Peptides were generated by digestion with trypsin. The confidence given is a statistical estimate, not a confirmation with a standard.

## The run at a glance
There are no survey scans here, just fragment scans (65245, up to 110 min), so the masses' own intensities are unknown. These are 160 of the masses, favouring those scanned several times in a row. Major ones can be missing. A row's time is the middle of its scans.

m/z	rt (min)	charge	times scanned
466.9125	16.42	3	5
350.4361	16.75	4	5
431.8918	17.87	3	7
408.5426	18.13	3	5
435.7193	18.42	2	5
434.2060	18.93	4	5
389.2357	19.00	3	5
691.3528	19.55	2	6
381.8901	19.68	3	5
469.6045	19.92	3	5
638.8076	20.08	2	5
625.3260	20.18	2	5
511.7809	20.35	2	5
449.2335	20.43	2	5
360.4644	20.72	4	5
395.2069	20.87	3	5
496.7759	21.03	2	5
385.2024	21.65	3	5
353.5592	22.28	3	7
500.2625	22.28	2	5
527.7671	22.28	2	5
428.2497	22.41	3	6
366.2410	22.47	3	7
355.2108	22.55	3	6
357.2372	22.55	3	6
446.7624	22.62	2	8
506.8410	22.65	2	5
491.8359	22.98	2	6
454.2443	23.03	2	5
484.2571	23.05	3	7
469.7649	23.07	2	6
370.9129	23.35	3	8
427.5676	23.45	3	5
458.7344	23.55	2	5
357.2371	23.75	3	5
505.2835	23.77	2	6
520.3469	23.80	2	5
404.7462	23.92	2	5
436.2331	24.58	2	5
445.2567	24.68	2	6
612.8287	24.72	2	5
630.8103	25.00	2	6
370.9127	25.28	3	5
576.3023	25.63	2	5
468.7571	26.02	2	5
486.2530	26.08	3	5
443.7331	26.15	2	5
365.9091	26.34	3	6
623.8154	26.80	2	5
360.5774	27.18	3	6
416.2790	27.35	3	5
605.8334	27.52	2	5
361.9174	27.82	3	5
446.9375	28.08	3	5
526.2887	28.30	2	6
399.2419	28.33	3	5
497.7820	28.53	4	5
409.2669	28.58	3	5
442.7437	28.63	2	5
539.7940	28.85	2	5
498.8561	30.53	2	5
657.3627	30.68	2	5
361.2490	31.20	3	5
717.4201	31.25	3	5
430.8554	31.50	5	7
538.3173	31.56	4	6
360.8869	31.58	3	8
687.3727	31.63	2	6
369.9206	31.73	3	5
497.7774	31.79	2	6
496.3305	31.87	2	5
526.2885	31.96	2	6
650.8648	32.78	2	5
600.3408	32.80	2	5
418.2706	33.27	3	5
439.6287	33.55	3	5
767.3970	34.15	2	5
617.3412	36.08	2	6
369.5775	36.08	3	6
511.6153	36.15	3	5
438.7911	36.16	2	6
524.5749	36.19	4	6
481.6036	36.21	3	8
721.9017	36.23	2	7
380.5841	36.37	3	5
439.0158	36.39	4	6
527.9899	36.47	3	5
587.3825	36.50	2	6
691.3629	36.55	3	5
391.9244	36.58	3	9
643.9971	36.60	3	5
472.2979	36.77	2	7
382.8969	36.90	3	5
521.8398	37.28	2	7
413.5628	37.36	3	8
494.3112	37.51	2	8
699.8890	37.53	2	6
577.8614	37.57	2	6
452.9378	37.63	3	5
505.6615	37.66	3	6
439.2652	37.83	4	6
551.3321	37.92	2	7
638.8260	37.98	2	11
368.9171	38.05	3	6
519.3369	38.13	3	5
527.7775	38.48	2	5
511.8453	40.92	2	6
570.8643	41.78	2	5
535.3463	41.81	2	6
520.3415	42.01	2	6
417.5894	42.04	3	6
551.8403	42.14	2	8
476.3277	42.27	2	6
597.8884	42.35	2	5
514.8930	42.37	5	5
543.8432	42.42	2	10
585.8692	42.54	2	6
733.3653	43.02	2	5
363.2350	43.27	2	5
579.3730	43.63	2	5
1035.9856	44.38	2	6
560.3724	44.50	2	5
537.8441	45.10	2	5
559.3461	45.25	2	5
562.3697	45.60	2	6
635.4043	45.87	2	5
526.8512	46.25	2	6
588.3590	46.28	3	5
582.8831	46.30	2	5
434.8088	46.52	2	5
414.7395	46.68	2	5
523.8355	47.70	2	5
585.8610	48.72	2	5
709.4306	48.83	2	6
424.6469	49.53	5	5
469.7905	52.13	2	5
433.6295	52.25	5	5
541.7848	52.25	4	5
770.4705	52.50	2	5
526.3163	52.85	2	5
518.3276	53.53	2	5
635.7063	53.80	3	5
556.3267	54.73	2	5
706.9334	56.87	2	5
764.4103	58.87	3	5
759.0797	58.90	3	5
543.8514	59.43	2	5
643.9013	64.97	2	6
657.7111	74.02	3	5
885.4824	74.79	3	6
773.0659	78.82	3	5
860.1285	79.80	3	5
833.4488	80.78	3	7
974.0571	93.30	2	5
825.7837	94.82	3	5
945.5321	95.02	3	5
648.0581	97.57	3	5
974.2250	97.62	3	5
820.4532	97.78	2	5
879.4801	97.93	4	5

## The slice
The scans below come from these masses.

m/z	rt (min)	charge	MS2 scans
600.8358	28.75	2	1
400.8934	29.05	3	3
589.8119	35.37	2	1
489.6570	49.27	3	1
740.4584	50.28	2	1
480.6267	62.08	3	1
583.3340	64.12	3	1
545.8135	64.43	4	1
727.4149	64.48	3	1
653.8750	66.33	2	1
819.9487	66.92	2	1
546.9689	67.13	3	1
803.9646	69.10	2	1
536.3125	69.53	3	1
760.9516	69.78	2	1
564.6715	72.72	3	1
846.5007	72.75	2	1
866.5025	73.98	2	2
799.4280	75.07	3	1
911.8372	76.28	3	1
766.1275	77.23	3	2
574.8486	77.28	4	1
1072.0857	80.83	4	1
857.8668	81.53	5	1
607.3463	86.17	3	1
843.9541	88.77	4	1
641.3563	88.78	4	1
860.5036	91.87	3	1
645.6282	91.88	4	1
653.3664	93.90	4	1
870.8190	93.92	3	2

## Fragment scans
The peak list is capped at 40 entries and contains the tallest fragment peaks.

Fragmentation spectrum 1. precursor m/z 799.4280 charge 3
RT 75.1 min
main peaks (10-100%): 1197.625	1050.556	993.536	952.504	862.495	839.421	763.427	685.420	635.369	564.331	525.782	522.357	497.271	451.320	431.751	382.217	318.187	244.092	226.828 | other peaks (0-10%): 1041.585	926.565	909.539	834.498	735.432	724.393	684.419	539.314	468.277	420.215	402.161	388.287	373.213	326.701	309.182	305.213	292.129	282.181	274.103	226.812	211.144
Assignments:
244.092,DQ internal
274.103,SAD internal
292.129,GFS internal
305.213,cleaved tag
402.161,SADQ internal
451.320,y1
522.357,y2
564.331,b3
635.369,b4
685.420,y3
735.432,a5
763.427,b5
834.498,a6
862.495,b6
909.539,y5-NH3
926.565,y5
993.536,b7
1041.585,y6
1050.556,b8
1197.625,b9
Ranked matches:
  (tmtpro)-TGTAQVMGFSADQIYAK(tmtpro) [near certain, 99%]

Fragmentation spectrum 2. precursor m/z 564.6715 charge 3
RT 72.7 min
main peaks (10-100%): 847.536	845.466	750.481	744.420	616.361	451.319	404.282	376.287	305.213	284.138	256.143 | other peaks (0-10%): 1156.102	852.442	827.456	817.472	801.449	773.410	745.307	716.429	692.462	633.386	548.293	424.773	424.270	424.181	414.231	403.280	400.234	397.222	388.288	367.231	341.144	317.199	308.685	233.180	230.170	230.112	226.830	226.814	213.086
Assignments:
213.086,PD internal
230.112,QT internal
256.143,PW-CO internal
284.138,PW internal
305.213,cleaved tag
341.144,PDQ internal
367.231,y3-NH3++
376.287,a1
397.222,PWL internal
404.282,b1
424.270,y4++
424.773,y4++ M+1
451.319,y1
616.361,b3
716.429,a4
744.420,b4
750.481,y3
817.472,a5
827.456,b5-H2O
845.466,b5
847.536,y4
Ranked matches:
  (tmtpro)-VPDQTPWLK(tmtpro) [near certain, 99%]

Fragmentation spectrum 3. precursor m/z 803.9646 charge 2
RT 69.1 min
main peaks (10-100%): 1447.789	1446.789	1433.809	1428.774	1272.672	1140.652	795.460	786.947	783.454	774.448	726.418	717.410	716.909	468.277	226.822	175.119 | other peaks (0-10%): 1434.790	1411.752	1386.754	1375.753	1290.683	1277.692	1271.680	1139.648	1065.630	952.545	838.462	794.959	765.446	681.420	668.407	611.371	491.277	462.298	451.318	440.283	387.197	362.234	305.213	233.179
Assignments:
175.119,y1
305.213,cleaved tag
362.234,b1
387.197,y3
491.277,b2
716.909,b10++
794.959,prec-H2O++
838.462,b5
Ranked matches:
  (tmtpro)-GESFLLLRPDR [near certain, 98%]

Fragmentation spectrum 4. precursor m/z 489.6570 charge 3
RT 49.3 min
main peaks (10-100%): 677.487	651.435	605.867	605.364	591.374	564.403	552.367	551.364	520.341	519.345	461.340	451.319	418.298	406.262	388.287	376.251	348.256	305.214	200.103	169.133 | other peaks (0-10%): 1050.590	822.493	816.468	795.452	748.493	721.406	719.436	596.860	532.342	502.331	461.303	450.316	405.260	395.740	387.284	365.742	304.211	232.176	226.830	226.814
Assignments:
305.214,cleaved tag
395.740,b5++
451.319,y1
502.331,b2-H2O
520.341,b2
564.403,y2
591.374,b3
677.487,y3
719.436,b4
Ranked matches:
  SK(tmtpro)AQALLK(tmtpro) [near certain, 99%]

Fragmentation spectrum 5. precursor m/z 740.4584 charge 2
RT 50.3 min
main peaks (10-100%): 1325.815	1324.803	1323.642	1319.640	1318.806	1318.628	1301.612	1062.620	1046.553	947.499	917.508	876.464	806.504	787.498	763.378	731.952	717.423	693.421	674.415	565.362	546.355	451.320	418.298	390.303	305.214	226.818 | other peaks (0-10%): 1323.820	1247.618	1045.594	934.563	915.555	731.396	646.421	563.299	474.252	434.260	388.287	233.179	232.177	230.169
Assignments:
305.214,cleaved tag
390.303,a1
418.298,b1
451.320,y1
546.355,b2
565.362,y2
646.421,a3
674.415,b3
693.421,y3
731.952,prec-NH3++
787.498,b4
806.504,y4
915.555,b5
934.563,y5
1045.594,y6-NH3
1062.620,y6
Ranked matches:
  (tmtpro)-IQQIQNK(tmtpro) [near certain, 99%]
Looks chimeric with: (tmtpro)-EEAELAVASTR, 2+, precursor 740.40. Ions: b2 563.299, y7 717.423, b4 763.378, b5 876.464, y9 917.508, b6 947.499

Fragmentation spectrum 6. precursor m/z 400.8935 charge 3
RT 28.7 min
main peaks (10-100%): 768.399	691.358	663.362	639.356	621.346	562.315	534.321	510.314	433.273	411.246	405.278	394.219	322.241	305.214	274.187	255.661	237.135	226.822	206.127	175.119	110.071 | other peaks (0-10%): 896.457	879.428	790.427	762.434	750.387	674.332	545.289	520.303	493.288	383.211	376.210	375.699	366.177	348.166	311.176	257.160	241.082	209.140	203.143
Assignments:
110.071,imm. H
175.119,y1
206.127,y3++
209.140,VH-CO internal
237.135,VH internal
255.661,y4++
257.160,y2-NH3
274.187,y2
305.214,cleaved tag
311.176,y5-H2O++
348.166,EVH-H2O internal
366.177,EVH internal
375.699,y6-H2O++
394.219,y3-NH3
405.278,a1
411.246,y3
433.273,b1
493.288,y4-NH3
510.314,y4
534.321,a2
545.289,b2-NH3
562.315,b2
621.346,y5-H2O
639.356,y5
663.362,a3
674.332,b3-NH3
691.358,b3
750.387,y6-H2O
762.434,a4
768.399,y6
790.427,b4
Ranked matches:
  (tmtpro)-QEEVHVR [near certain, 99%]

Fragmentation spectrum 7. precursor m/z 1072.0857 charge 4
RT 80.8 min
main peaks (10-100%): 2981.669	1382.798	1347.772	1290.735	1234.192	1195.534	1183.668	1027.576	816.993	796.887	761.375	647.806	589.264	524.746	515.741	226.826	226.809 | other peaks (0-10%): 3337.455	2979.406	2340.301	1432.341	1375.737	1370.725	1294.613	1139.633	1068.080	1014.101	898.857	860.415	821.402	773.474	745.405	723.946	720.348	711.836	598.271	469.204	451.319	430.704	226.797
Assignments:
451.319,y1
720.348,b4
821.402,b5
860.415,b6-H2O
1027.576,y12++
1139.633,y14-NH3++
1183.668,y15++
1195.534,b9
1234.192,y16++
1290.735,y17++
1294.613,b10
1382.798,y19++
1432.341,y20++
Ranked matches:
  (tmtpro)-DANDTGSTEVQVALLTAQINHLQGHFAEHK(tmtpro)K(tmtpro) [very likely, 90%]

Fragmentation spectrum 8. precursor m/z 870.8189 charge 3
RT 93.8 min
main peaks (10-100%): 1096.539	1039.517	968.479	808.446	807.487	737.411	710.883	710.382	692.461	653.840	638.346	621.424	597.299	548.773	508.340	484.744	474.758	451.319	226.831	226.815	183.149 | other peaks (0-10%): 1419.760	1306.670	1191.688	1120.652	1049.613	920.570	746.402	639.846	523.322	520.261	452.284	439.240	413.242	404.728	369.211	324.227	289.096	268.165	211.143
Assignments:
183.149,PL-CO internal
211.143,PL internal
268.165,GPL internal
289.096,C(cam)AG internal
324.227,PLL internal
451.319,y1
452.284,b1
508.340,y2
523.322,b2
621.424,y3
638.346,b3
692.461,y4
737.411,b4
807.487,y5
808.446,b5
920.570,y6
968.479,b6
1039.517,b7
1049.613,y7
1096.539,b8
1120.652,y8
1191.688,y9
1306.670,b10
1419.760,b11
Ranked matches:
  (tmtpro)-FADVAC(cam)AGPLLAAELDALGK(tmtpro) [near certain, 99%]

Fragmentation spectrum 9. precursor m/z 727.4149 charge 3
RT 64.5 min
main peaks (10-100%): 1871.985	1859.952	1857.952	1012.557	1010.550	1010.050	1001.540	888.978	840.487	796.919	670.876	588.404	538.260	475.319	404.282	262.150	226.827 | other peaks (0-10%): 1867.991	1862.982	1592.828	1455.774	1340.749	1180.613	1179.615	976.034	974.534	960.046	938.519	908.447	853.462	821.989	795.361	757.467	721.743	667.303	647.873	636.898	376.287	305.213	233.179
Assignments:
262.150,y2
305.213,cleaved tag
376.287,a1
404.282,b1
475.319,b2
538.260,y4
588.404,b3
636.898,b6++
667.303,y5
670.876,y8++
721.743,prec-NH3+++
757.467,b8++
795.361,y6
796.919,y10++
821.989,b9++
840.487,b5
853.462,y11++
888.978,y12++
908.447,y7
960.046,b11++
1340.749,y8
1455.774,y9
1592.828,y10
Ranked matches:
  (tmtpro)-VALHDK(tmtpro)LQEFESR [near certain, 99%]

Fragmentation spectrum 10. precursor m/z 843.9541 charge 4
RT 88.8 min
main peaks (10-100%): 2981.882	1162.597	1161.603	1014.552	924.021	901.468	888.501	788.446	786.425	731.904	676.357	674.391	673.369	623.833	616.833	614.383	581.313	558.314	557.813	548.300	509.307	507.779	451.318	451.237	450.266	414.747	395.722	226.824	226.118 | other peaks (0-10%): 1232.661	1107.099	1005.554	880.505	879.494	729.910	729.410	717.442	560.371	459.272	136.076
Assignments:
136.076,imm. Y
226.118,QP internal
451.318,y1
548.300,b2
614.383,y2
674.391,y6++
676.357,b3
729.410,y3
731.904,y7++
786.425,y4
788.446,y8++
879.494,y10-H2O++
888.501,y10++
901.468,b5
924.021,y11++
1005.554,y12++
1014.552,b6
1232.661,b8
Ranked matches:
  (tmtpro)-QDQPQIFAMYASLLDEK(tmtpro)GDYK(tmtpro) [near certain, 99%]

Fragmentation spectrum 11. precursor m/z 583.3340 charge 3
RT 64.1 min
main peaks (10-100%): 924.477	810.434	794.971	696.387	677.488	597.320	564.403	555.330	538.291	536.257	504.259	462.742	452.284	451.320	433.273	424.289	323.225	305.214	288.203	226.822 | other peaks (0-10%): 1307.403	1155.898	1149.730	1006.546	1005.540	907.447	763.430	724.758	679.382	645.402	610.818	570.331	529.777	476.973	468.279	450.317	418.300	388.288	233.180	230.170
Assignments:
305.214,cleaved tag
451.320,y1
468.279,b1
564.403,y2
597.320,b2
677.488,y3
696.387,b3
810.434,b4
907.447,b5-NH3
924.477,b5
Ranked matches:
  (tmtpro)-YEVNNM(ox)LLK(tmtpro) [near certain, 99%]

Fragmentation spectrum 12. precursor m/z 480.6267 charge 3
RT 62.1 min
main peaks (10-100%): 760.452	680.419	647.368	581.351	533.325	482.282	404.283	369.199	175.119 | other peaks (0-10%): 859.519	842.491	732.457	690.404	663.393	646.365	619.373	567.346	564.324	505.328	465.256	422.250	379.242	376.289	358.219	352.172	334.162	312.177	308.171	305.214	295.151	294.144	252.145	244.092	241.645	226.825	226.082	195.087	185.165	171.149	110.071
Assignments:
110.071,imm. H
175.119,y1
195.087,GH internal
226.082,EN-H2O internal
241.645,y4++
244.092,EN internal
295.151,y2-NH3
305.214,cleaved tag
308.171,LGH internal
312.177,y2
352.172,y3-NH3
369.199,y3
376.289,a1
404.283,b1
465.256,y4-NH3
482.282,y4
505.328,a2
533.325,b2
564.324,y5-NH3
581.351,y5
619.373,a3
647.368,b3
663.393,y6-NH3
680.419,y6
732.457,a4
760.452,b4
842.491,b5-NH3
859.519,b5
Ranked matches:
  (tmtpro)-VENIVVLGHR [near certain, 99%]

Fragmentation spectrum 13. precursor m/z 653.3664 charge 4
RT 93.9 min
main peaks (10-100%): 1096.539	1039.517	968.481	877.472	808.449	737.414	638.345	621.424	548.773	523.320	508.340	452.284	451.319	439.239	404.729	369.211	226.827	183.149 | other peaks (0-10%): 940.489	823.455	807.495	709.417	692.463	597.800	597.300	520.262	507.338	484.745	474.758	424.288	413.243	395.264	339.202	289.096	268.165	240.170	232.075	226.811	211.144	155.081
The same neutral mass as scan 8, in a different charge state and at about the same time. Shared peaks include scan 8's b6, b7, b8, y1, y2, y3, y4 and y5.
Assignments:
155.081,GP internal
183.149,PL-CO internal
211.144,PL internal
232.075,AC(cam) internal
268.165,GPL internal
289.096,C(cam)AG internal
339.202,AGPL internal
395.264,PLLA internal
424.288,a1
451.319,y1
452.284,b1
508.340,y2
523.320,b2
621.424,y3
638.345,b3
692.463,y4
709.417,a4
737.414,b4
807.495,y5
808.449,b5
940.489,a6
968.481,b6
1039.517,b7
1096.539,b8
Ranked matches:
  (tmtpro)-FADVAC(cam)AGPLLAAELDALGK(tmtpro) [near certain, 99%]

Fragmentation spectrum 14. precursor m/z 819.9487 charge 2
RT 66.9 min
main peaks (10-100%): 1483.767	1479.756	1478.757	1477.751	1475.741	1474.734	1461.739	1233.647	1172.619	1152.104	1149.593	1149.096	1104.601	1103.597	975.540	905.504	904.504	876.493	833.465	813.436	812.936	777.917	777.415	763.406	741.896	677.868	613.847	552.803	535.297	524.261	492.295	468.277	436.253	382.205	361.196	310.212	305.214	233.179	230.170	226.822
Assignments:
305.214,cleaved tag
382.205,y6++
468.277,b1
535.297,y4
552.803,b7++
763.406,b4
876.493,b5
1104.601,b7
1233.647,b8-H2O
Ranked matches:
  (tmtpro)-YTGHLIDFNVR [very likely, 90%]
Looks chimeric with: (tmtpro)-MK(tmtpro)DNQEQAAPIVYWR, 3+, precursor 819.78. Ions: y2 361.196, y3 524.261, y6 833.465, y7 904.504, y8 975.540, y9 1103.597, y12 1474.734

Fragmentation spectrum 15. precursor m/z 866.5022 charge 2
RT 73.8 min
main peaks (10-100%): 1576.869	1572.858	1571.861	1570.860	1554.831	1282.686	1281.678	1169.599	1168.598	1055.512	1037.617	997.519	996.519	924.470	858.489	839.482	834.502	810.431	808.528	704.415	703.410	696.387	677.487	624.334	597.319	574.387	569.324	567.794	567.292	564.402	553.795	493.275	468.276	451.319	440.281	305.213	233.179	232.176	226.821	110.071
Relative to scan 11, the neutral mass is about 15.99 Da lighter. Recurring here: scan 11's b1, b2, b3, b4, b5, y1, y2 and y3.
Assignments:
305.213,cleaved tag
440.281,a1
451.319,y1
468.276,b1
564.402,y2
569.324,a2
597.319,b2
677.487,y3
696.387,b3
808.528,y4
810.431,b4
924.470,b5
1055.512,b6
1168.598,b7
1281.678,b8
Ranked matches:
  (tmtpro)-YEVNNMLLK(tmtpro) [near certain, 99%]

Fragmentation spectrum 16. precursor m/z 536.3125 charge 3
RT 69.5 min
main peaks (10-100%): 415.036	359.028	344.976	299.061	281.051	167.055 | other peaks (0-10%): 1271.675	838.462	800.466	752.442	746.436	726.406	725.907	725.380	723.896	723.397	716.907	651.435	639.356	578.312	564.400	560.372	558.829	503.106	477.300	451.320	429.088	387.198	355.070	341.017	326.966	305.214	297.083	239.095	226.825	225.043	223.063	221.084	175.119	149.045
Same neutral mass as scan 3, at another charge and at about the same time. The peaks in common include that scan's b5, b10++, y1 and y3.
Assignments:
175.119,y1
305.214,cleaved tag
387.198,y3
558.829,y9++
578.312,b3
639.356,y5-NH3
716.907,b10++
725.380,b4
752.442,y6-NH3
838.462,b5
Ranked matches:
  (tmtpro)-GESFLLLRPDR [very likely, 90%]

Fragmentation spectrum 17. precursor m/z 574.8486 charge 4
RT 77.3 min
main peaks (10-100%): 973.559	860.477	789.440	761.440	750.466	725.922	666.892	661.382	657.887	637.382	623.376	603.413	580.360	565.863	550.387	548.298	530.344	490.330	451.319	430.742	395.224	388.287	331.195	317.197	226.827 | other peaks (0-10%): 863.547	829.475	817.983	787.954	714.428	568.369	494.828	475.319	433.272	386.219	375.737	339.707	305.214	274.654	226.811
Assignments:
305.214,cleaved tag
451.319,y1
494.828,b6++
530.344,b7++
550.387,y2
565.863,b8++
603.413,y3-H2O
623.376,b9++
657.887,b10-H2O++
666.892,b10++
714.428,b11-H2O++
787.954,b12++
829.475,b13-H2O++
Ranked matches:
  (tmtpro)-RVTITIAADSIETAVK(tmtpro) [near certain, 99%]

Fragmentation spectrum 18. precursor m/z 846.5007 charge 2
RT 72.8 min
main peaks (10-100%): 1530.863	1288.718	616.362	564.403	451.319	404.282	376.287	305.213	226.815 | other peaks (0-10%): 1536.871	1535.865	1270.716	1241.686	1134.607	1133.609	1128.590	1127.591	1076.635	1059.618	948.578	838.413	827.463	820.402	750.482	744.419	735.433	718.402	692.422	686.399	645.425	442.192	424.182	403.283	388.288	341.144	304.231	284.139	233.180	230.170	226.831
The same neutral mass as scan 2, in a different charge state and at about the same time. Shared peaks include that scan's b1, b3, b4, y1 and y3.
Assignments:
284.139,PW internal
305.213,cleaved tag
341.144,PDQ internal
376.287,a1
404.282,b1
442.192,PDQT internal
451.319,y1
564.403,y2
616.362,b3
744.419,b4
750.482,y3
827.463,b5-H2O
948.578,y5
1059.618,y6-NH3
1076.635,y6
1128.590,b7
1241.686,b8
1270.716,y8-H2O
1288.718,y8
Ranked matches:
  (tmtpro)-VPDQTPWLK(tmtpro) [near certain, 99%]

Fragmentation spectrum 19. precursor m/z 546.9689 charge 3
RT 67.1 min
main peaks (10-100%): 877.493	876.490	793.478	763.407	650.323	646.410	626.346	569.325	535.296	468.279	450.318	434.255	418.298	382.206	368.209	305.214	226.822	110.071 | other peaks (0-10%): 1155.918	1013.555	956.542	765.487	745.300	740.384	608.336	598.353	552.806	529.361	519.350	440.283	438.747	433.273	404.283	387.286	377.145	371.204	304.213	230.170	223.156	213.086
Same neutral mass as scan 14, in a different charge state and at about the same time. Shared peaks include that scan's b1, b4, b5, b7++ and y4.
Assignments:
110.071,imm. H
305.214,cleaved tag
371.204,y3-NH3
377.145,DFN internal
382.206,b4++
438.747,b5++
440.283,a1
468.279,b1
535.296,y4
552.806,b7++
569.325,b2
598.353,a3
608.336,b3-H2O
626.346,b3
650.323,y5
763.407,b4
876.490,b5
1013.555,y8
Ranked matches:
  (tmtpro)-YTGHLIDFNVR [near certain, 99%]

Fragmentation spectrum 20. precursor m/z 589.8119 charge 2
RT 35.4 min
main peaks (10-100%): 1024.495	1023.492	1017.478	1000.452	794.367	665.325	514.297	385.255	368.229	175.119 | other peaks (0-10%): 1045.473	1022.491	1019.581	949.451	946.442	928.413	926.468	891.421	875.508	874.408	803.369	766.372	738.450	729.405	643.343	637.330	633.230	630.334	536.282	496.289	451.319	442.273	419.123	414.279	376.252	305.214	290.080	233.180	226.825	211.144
Assignments:
175.119,y1
305.214,cleaved tag
368.229,y3-NH3
376.252,b1
385.255,y3
419.123,C(cam)EE internal
496.289,y4-H2O
514.297,y4
536.282,b2
637.330,a3
643.343,y5
665.325,b3
766.372,a4
794.367,b4
803.369,y6
891.421,b5
Ranked matches:
  (tmtpro)-AC(cam)EEPIR [near certain, 99%]

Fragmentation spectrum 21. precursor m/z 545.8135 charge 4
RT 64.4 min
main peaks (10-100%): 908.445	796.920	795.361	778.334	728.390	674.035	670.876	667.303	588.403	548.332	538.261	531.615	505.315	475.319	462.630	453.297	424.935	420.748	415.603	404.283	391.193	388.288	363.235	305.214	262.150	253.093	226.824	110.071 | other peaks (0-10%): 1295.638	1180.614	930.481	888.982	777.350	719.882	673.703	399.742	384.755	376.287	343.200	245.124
Same neutral mass as scan 9, at another charge and at about the same time. Shared peaks include that scan's y2, y4, y5, y6, y7, y8++, y10++ and y12++.
Assignments:
110.071,imm. H
245.124,y2-NH3
253.093,HD internal
262.150,y2
305.214,cleaved tag
363.235,b4++
376.287,a1
391.193,y3
404.283,b1
420.748,b5++
424.935,b6+++
462.630,b7+++
475.319,b2
505.315,b8+++
531.615,y10+++
538.261,y4
548.332,b9+++
588.403,b3
667.303,y5
670.876,y8++
719.882,y9-NH3++
728.390,y9++
777.350,y6-H2O
778.334,y6-NH3
795.361,y6
796.920,y10++
888.982,y12++
908.445,y7
Ranked matches:
  (tmtpro)-VALHDK(tmtpro)LQEFESR [near certain, 99%]

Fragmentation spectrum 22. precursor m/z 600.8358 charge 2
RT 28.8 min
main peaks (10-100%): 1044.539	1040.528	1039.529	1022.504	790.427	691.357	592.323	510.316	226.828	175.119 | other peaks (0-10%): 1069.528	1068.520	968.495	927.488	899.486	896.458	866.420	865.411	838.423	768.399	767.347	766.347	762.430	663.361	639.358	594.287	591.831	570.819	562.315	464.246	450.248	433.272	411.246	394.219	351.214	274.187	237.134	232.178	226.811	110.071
The same neutral mass as scan 6, at another charge and at about the same time. Shared peaks include scan 6's b3, b4, y1, y2, y3, y4, y5 and y6.
Assignments:
110.071,imm. H
175.119,y1
274.187,y2
394.219,y3-NH3
411.246,y3
433.272,b1
464.246,b5++
510.316,y4
562.315,b2
591.831,prec-H2O++
592.323,prec-NH3++
639.358,y5
663.361,a3
691.357,b3
762.430,a4
768.399,y6
790.427,b4
899.486,a5
927.488,b5
Ranked matches:
  (tmtpro)-QEEVHVR [near certain, 99%]

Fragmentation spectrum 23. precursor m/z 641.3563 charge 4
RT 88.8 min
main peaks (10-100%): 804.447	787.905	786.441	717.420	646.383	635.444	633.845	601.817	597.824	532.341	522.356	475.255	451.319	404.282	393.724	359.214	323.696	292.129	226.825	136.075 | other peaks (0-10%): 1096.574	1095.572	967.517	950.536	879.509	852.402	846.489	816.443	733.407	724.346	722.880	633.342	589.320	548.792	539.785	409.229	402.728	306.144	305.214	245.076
Assignments:
136.075,imm. Y
245.076,DE internal
292.129,YQ internal
305.214,cleaved tag
306.144,AAY internal
404.282,b1
451.319,y1
522.356,y2
532.341,b2
635.444,y3
646.383,b3
717.420,b4
786.441,b5-H2O
804.447,b5
879.509,y5
967.517,b6
1095.572,b7
1096.574,b7 M+1
Ranked matches:
  (tmtpro)-VQNASYQVAAYLADEIAK(tmtpro) [near certain, 99%]

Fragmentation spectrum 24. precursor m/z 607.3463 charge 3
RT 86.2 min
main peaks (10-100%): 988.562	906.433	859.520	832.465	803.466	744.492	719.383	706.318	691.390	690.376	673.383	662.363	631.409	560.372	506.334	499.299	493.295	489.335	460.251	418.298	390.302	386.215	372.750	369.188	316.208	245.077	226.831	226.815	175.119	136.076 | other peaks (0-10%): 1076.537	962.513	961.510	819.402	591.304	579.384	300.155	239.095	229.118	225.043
Assignments:
136.076,imm. Y
175.119,y1
229.118,LD internal
245.077,DE internal
300.155,ALD internal
369.188,y3-NH3
386.215,y3
390.302,a1
418.298,b1
489.335,b2
499.299,y4
560.372,b3
631.409,b4
662.363,y5
719.383,y6
744.492,b5
832.465,y7
859.520,b6
961.510,y8
962.513,y8 M+1
988.562,b7
1076.537,y9
Ranked matches:
  (tmtpro)-IAAALDELGYIPNR [near certain, 99%]
Looks chimeric with: (tmtpro)-STPTLLSLMDEGVR, 3+, precursor 608.33. Ions: y4 460.251, b2 493.295, b4 691.390, y6 706.318, y7 819.402, y8 906.433

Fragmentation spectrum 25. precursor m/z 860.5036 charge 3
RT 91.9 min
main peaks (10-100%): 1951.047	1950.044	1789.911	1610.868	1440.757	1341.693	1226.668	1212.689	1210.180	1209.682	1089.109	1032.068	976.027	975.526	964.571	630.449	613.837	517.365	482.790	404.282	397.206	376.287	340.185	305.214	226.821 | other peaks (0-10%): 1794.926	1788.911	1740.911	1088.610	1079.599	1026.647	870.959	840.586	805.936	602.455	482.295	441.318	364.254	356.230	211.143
Assignments:
211.143,IP internal
305.214,cleaved tag
340.185,PLE internal
376.287,a1
397.206,PLEG internal
404.282,b1
482.790,y5++
517.365,b2
602.455,a3
613.837,y7++
630.449,b3
805.936,y11++
840.586,b5
964.571,y5
975.526,y14++
976.027,y14++ M+1
1026.647,b7
1032.068,y15++
1079.599,y6
1088.610,y16++
1089.109,y16++ M+1
1226.668,y7
1341.693,y8
1440.757,y9
1610.868,y11
1950.044,y14
1951.047,y14 M+1
Ranked matches:
  (tmtpro)-VIIPLEGLVDFDEEVK(tmtpro)R [near certain, 99%]

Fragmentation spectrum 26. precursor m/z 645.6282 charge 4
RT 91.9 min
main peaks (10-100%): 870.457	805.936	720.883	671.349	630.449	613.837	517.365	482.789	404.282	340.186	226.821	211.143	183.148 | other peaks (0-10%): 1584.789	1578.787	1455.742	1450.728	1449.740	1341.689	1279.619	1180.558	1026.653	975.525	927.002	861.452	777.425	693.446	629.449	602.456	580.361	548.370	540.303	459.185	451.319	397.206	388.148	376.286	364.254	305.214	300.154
Same neutral mass as scan 25, in a different charge state and at about the same time. The peaks in common include scan 25's b2, b3, b7, y5++, y7++, y8, y11++ and y14++.
Assignments:
183.148,IP-CO internal
211.143,IP internal
300.154,LEG internal
305.214,cleaved tag
340.186,PLE internal
376.286,a1
397.206,PLEG internal
404.282,b1
482.789,y5++
517.365,b2
540.303,y6++
602.456,a3
613.837,y7++
630.449,b3
671.349,y8++
720.883,y9++
777.425,y10++
805.936,y11++
861.452,y12-H2O++
870.457,y12++
927.002,y13++
975.525,y14++
1026.653,b7
1341.689,y8
Ranked matches:
  (tmtpro)-VIIPLEGLVDFDEEVK(tmtpro)R [near certain, 99%]

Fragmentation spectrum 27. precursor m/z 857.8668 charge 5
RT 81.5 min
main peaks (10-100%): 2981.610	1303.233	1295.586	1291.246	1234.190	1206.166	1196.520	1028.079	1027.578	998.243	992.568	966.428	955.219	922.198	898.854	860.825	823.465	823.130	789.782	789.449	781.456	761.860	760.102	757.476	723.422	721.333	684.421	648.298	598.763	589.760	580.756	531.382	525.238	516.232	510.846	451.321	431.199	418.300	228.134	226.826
The same neutral mass as scan 7, in a different charge state. The peaks in common include scan 7's y1, y12++ and y16++.
Assignments:
451.321,y1
510.846,y3++
684.421,y6++
781.456,y8++
789.449,y15+++
789.782,y15+++ M+1
823.130,y16+++
823.465,y16+++ M+1
860.825,y17+++
922.198,y19+++
955.219,y20+++
1027.578,y12++
1028.079,y12++ M+1
1234.190,y16++
Ranked matches:
  (tmtpro)-DANDTGSTEVQVALLTAQINHLQGHFAEHK(tmtpro)K(tmtpro) [very likely, 90%]

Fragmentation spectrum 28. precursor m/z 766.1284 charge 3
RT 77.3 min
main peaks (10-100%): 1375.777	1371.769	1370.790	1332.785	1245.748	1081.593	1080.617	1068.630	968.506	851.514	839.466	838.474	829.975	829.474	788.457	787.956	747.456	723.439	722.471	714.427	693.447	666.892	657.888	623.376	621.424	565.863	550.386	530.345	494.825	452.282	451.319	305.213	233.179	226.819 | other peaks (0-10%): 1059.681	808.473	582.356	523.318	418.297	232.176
Same neutral mass as scan 17, at another charge and at about the same time. Recurring here: scan 17's b6++, b7++, b8++, b9++, b10++, b12++, y1 and y2.
Assignments:
305.213,cleaved tag
451.319,y1
494.825,b6++
530.345,b7++
550.386,y2
565.863,b8++
621.424,y3
623.376,b9++
657.888,b10-H2O++
666.892,b10++
714.427,b11-H2O++
722.471,y4
723.439,b11++
787.956,b12++
788.457,b12++ M+1
829.474,b13-H2O++
829.975,b13-H2O++ M+1
838.474,b13++
851.514,y5
1059.681,b7
1245.748,b9
1332.785,b10
Ranked matches:
  (tmtpro)-RVTITIAADSIETAVK(tmtpro) [near certain, 99%]

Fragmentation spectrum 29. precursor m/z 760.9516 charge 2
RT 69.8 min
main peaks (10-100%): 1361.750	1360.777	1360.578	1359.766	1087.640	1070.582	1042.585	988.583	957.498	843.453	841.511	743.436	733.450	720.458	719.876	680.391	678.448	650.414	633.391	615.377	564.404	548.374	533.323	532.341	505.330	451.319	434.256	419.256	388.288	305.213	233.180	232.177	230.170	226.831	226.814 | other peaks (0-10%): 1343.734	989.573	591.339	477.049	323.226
Assignments:
305.213,cleaved tag
434.256,b1
451.319,y1
505.330,a2
533.323,b2
564.404,y2
678.448,y3
680.391,b3
841.511,y4
843.453,b4
957.498,b5
988.583,y5
1042.585,a6
1070.582,b6
1087.640,y6
Ranked matches:
  (tmtpro)-EVFYNIK(tmtpro) [near certain, 99%]

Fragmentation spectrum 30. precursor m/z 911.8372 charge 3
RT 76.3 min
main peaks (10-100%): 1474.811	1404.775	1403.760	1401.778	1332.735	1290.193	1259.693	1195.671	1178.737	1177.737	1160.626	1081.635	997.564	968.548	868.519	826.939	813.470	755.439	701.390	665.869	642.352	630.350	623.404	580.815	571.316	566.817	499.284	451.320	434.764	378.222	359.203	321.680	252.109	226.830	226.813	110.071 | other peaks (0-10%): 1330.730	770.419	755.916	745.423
Assignments:
110.071,imm. H
252.109,HN internal
321.680,b3++
359.203,y3
378.222,b4++
434.764,b5++
499.284,b6++
571.316,b2
580.815,b7++
630.350,b8++
642.352,b3
665.869,b9++
701.390,y6
755.439,b4
826.939,b12++
868.519,b5
968.548,y9
997.564,b6
1081.635,y10
1160.626,b7
1195.671,y11
1259.693,b8
1330.730,b9
1332.735,y12
1401.778,b10
1474.811,y14
Ranked matches:
  (tmtpro)-EHALIEYVAAHNLPAVQTLPSR [near certain, 98%]

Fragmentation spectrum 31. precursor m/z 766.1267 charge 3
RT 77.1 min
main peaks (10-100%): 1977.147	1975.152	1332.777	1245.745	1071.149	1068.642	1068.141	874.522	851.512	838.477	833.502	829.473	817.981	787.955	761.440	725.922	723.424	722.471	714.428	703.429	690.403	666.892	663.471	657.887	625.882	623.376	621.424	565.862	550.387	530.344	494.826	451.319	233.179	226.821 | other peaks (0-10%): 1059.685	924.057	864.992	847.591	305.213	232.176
Same precursor as scan 28 and at about the same time. Shared peaks include scan 28's b10++, b12++, b13++, y1, y2, y3, y4 and y5.
Assignments:
305.213,cleaved tag
451.319,y1
494.826,b6++
530.344,b7++
550.387,y2
565.862,b8++
621.424,y3
623.376,b9++
657.887,b10-H2O++
666.892,b10++
714.428,b11-H2O++
722.471,y4
787.955,b12++
829.473,b13-H2O++
833.502,y5-H2O
838.477,b13++
851.512,y5
864.992,b14-H2O++
1059.685,b7
1245.745,b9
1332.777,b10
Ranked matches:
  (tmtpro)-RVTITIAADSIETAVK(tmtpro) [near certain, 99%]

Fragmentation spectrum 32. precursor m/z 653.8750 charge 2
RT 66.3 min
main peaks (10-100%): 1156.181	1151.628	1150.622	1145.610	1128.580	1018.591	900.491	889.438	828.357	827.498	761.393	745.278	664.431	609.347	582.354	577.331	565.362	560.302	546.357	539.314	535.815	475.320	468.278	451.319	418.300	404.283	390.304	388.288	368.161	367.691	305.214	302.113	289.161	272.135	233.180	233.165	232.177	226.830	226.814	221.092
Assignments:
272.135,y2-NH3
289.161,y2
305.214,cleaved tag
390.304,a1
418.300,b1
546.357,b2
761.393,y6
1018.591,b6
Ranked matches:
  (tmtpro)-IQPLFDNR [very likely, 85%]
  something else [long shot, 15%]

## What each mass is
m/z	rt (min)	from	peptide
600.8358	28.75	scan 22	(tmtpro)-QEEVHVR
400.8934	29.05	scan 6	(tmtpro)-QEEVHVR
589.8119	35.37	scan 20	(tmtpro)-AC(cam)EEPIR
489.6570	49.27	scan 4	SK(tmtpro)AQALLK(tmtpro)
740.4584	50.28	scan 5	(tmtpro)-IQQIQNK(tmtpro)
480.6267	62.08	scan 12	(tmtpro)-VENIVVLGHR
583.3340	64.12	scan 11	(tmtpro)-YEVNNM(ox)LLK(tmtpro)
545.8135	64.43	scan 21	(tmtpro)-VALHDK(tmtpro)LQEFESR
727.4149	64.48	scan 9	(tmtpro)-VALHDK(tmtpro)LQEFESR
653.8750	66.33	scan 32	(tmtpro)-IQPLFDNR
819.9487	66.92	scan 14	(tmtpro)-YTGHLIDFNVR
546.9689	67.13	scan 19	(tmtpro)-YTGHLIDFNVR
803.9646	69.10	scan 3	(tmtpro)-GESFLLLRPDR
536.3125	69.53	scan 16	(tmtpro)-GESFLLLRPDR
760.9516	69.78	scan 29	(tmtpro)-EVFYNIK(tmtpro)
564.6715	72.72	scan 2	(tmtpro)-VPDQTPWLK(tmtpro)
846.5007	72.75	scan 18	(tmtpro)-VPDQTPWLK(tmtpro)
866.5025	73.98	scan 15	(tmtpro)-YEVNNMLLK(tmtpro)
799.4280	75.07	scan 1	(tmtpro)-TGTAQVMGFSADQIYAK(tmtpro)
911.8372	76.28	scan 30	(tmtpro)-EHALIEYVAAHNLPAVQTLPSR
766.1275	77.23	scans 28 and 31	(tmtpro)-RVTITIAADSIETAVK(tmtpro)
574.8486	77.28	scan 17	(tmtpro)-RVTITIAADSIETAVK(tmtpro)
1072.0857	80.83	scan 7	(tmtpro)-DANDTGSTEVQVALLTAQINHLQGHFAEHK(tmtpro)K(tmtpro)
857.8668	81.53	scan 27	(tmtpro)-DANDTGSTEVQVALLTAQINHLQGHFAEHK(tmtpro)K(tmtpro)
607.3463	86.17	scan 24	(tmtpro)-IAAALDELGYIPNR
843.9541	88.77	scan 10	(tmtpro)-QDQPQIFAMYASLLDEK(tmtpro)GDYK(tmtpro)
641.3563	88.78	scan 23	(tmtpro)-VQNASYQVAAYLADEIAK(tmtpro)
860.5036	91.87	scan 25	(tmtpro)-VIIPLEGLVDFDEEVK(tmtpro)R
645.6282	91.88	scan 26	(tmtpro)-VIIPLEGLVDFDEEVK(tmtpro)R
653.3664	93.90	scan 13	(tmtpro)-FADVAC(cam)AGPLLAAELDALGK(tmtpro)
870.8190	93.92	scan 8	(tmtpro)-FADVAC(cam)AGPLLAAELDALGK(tmtpro)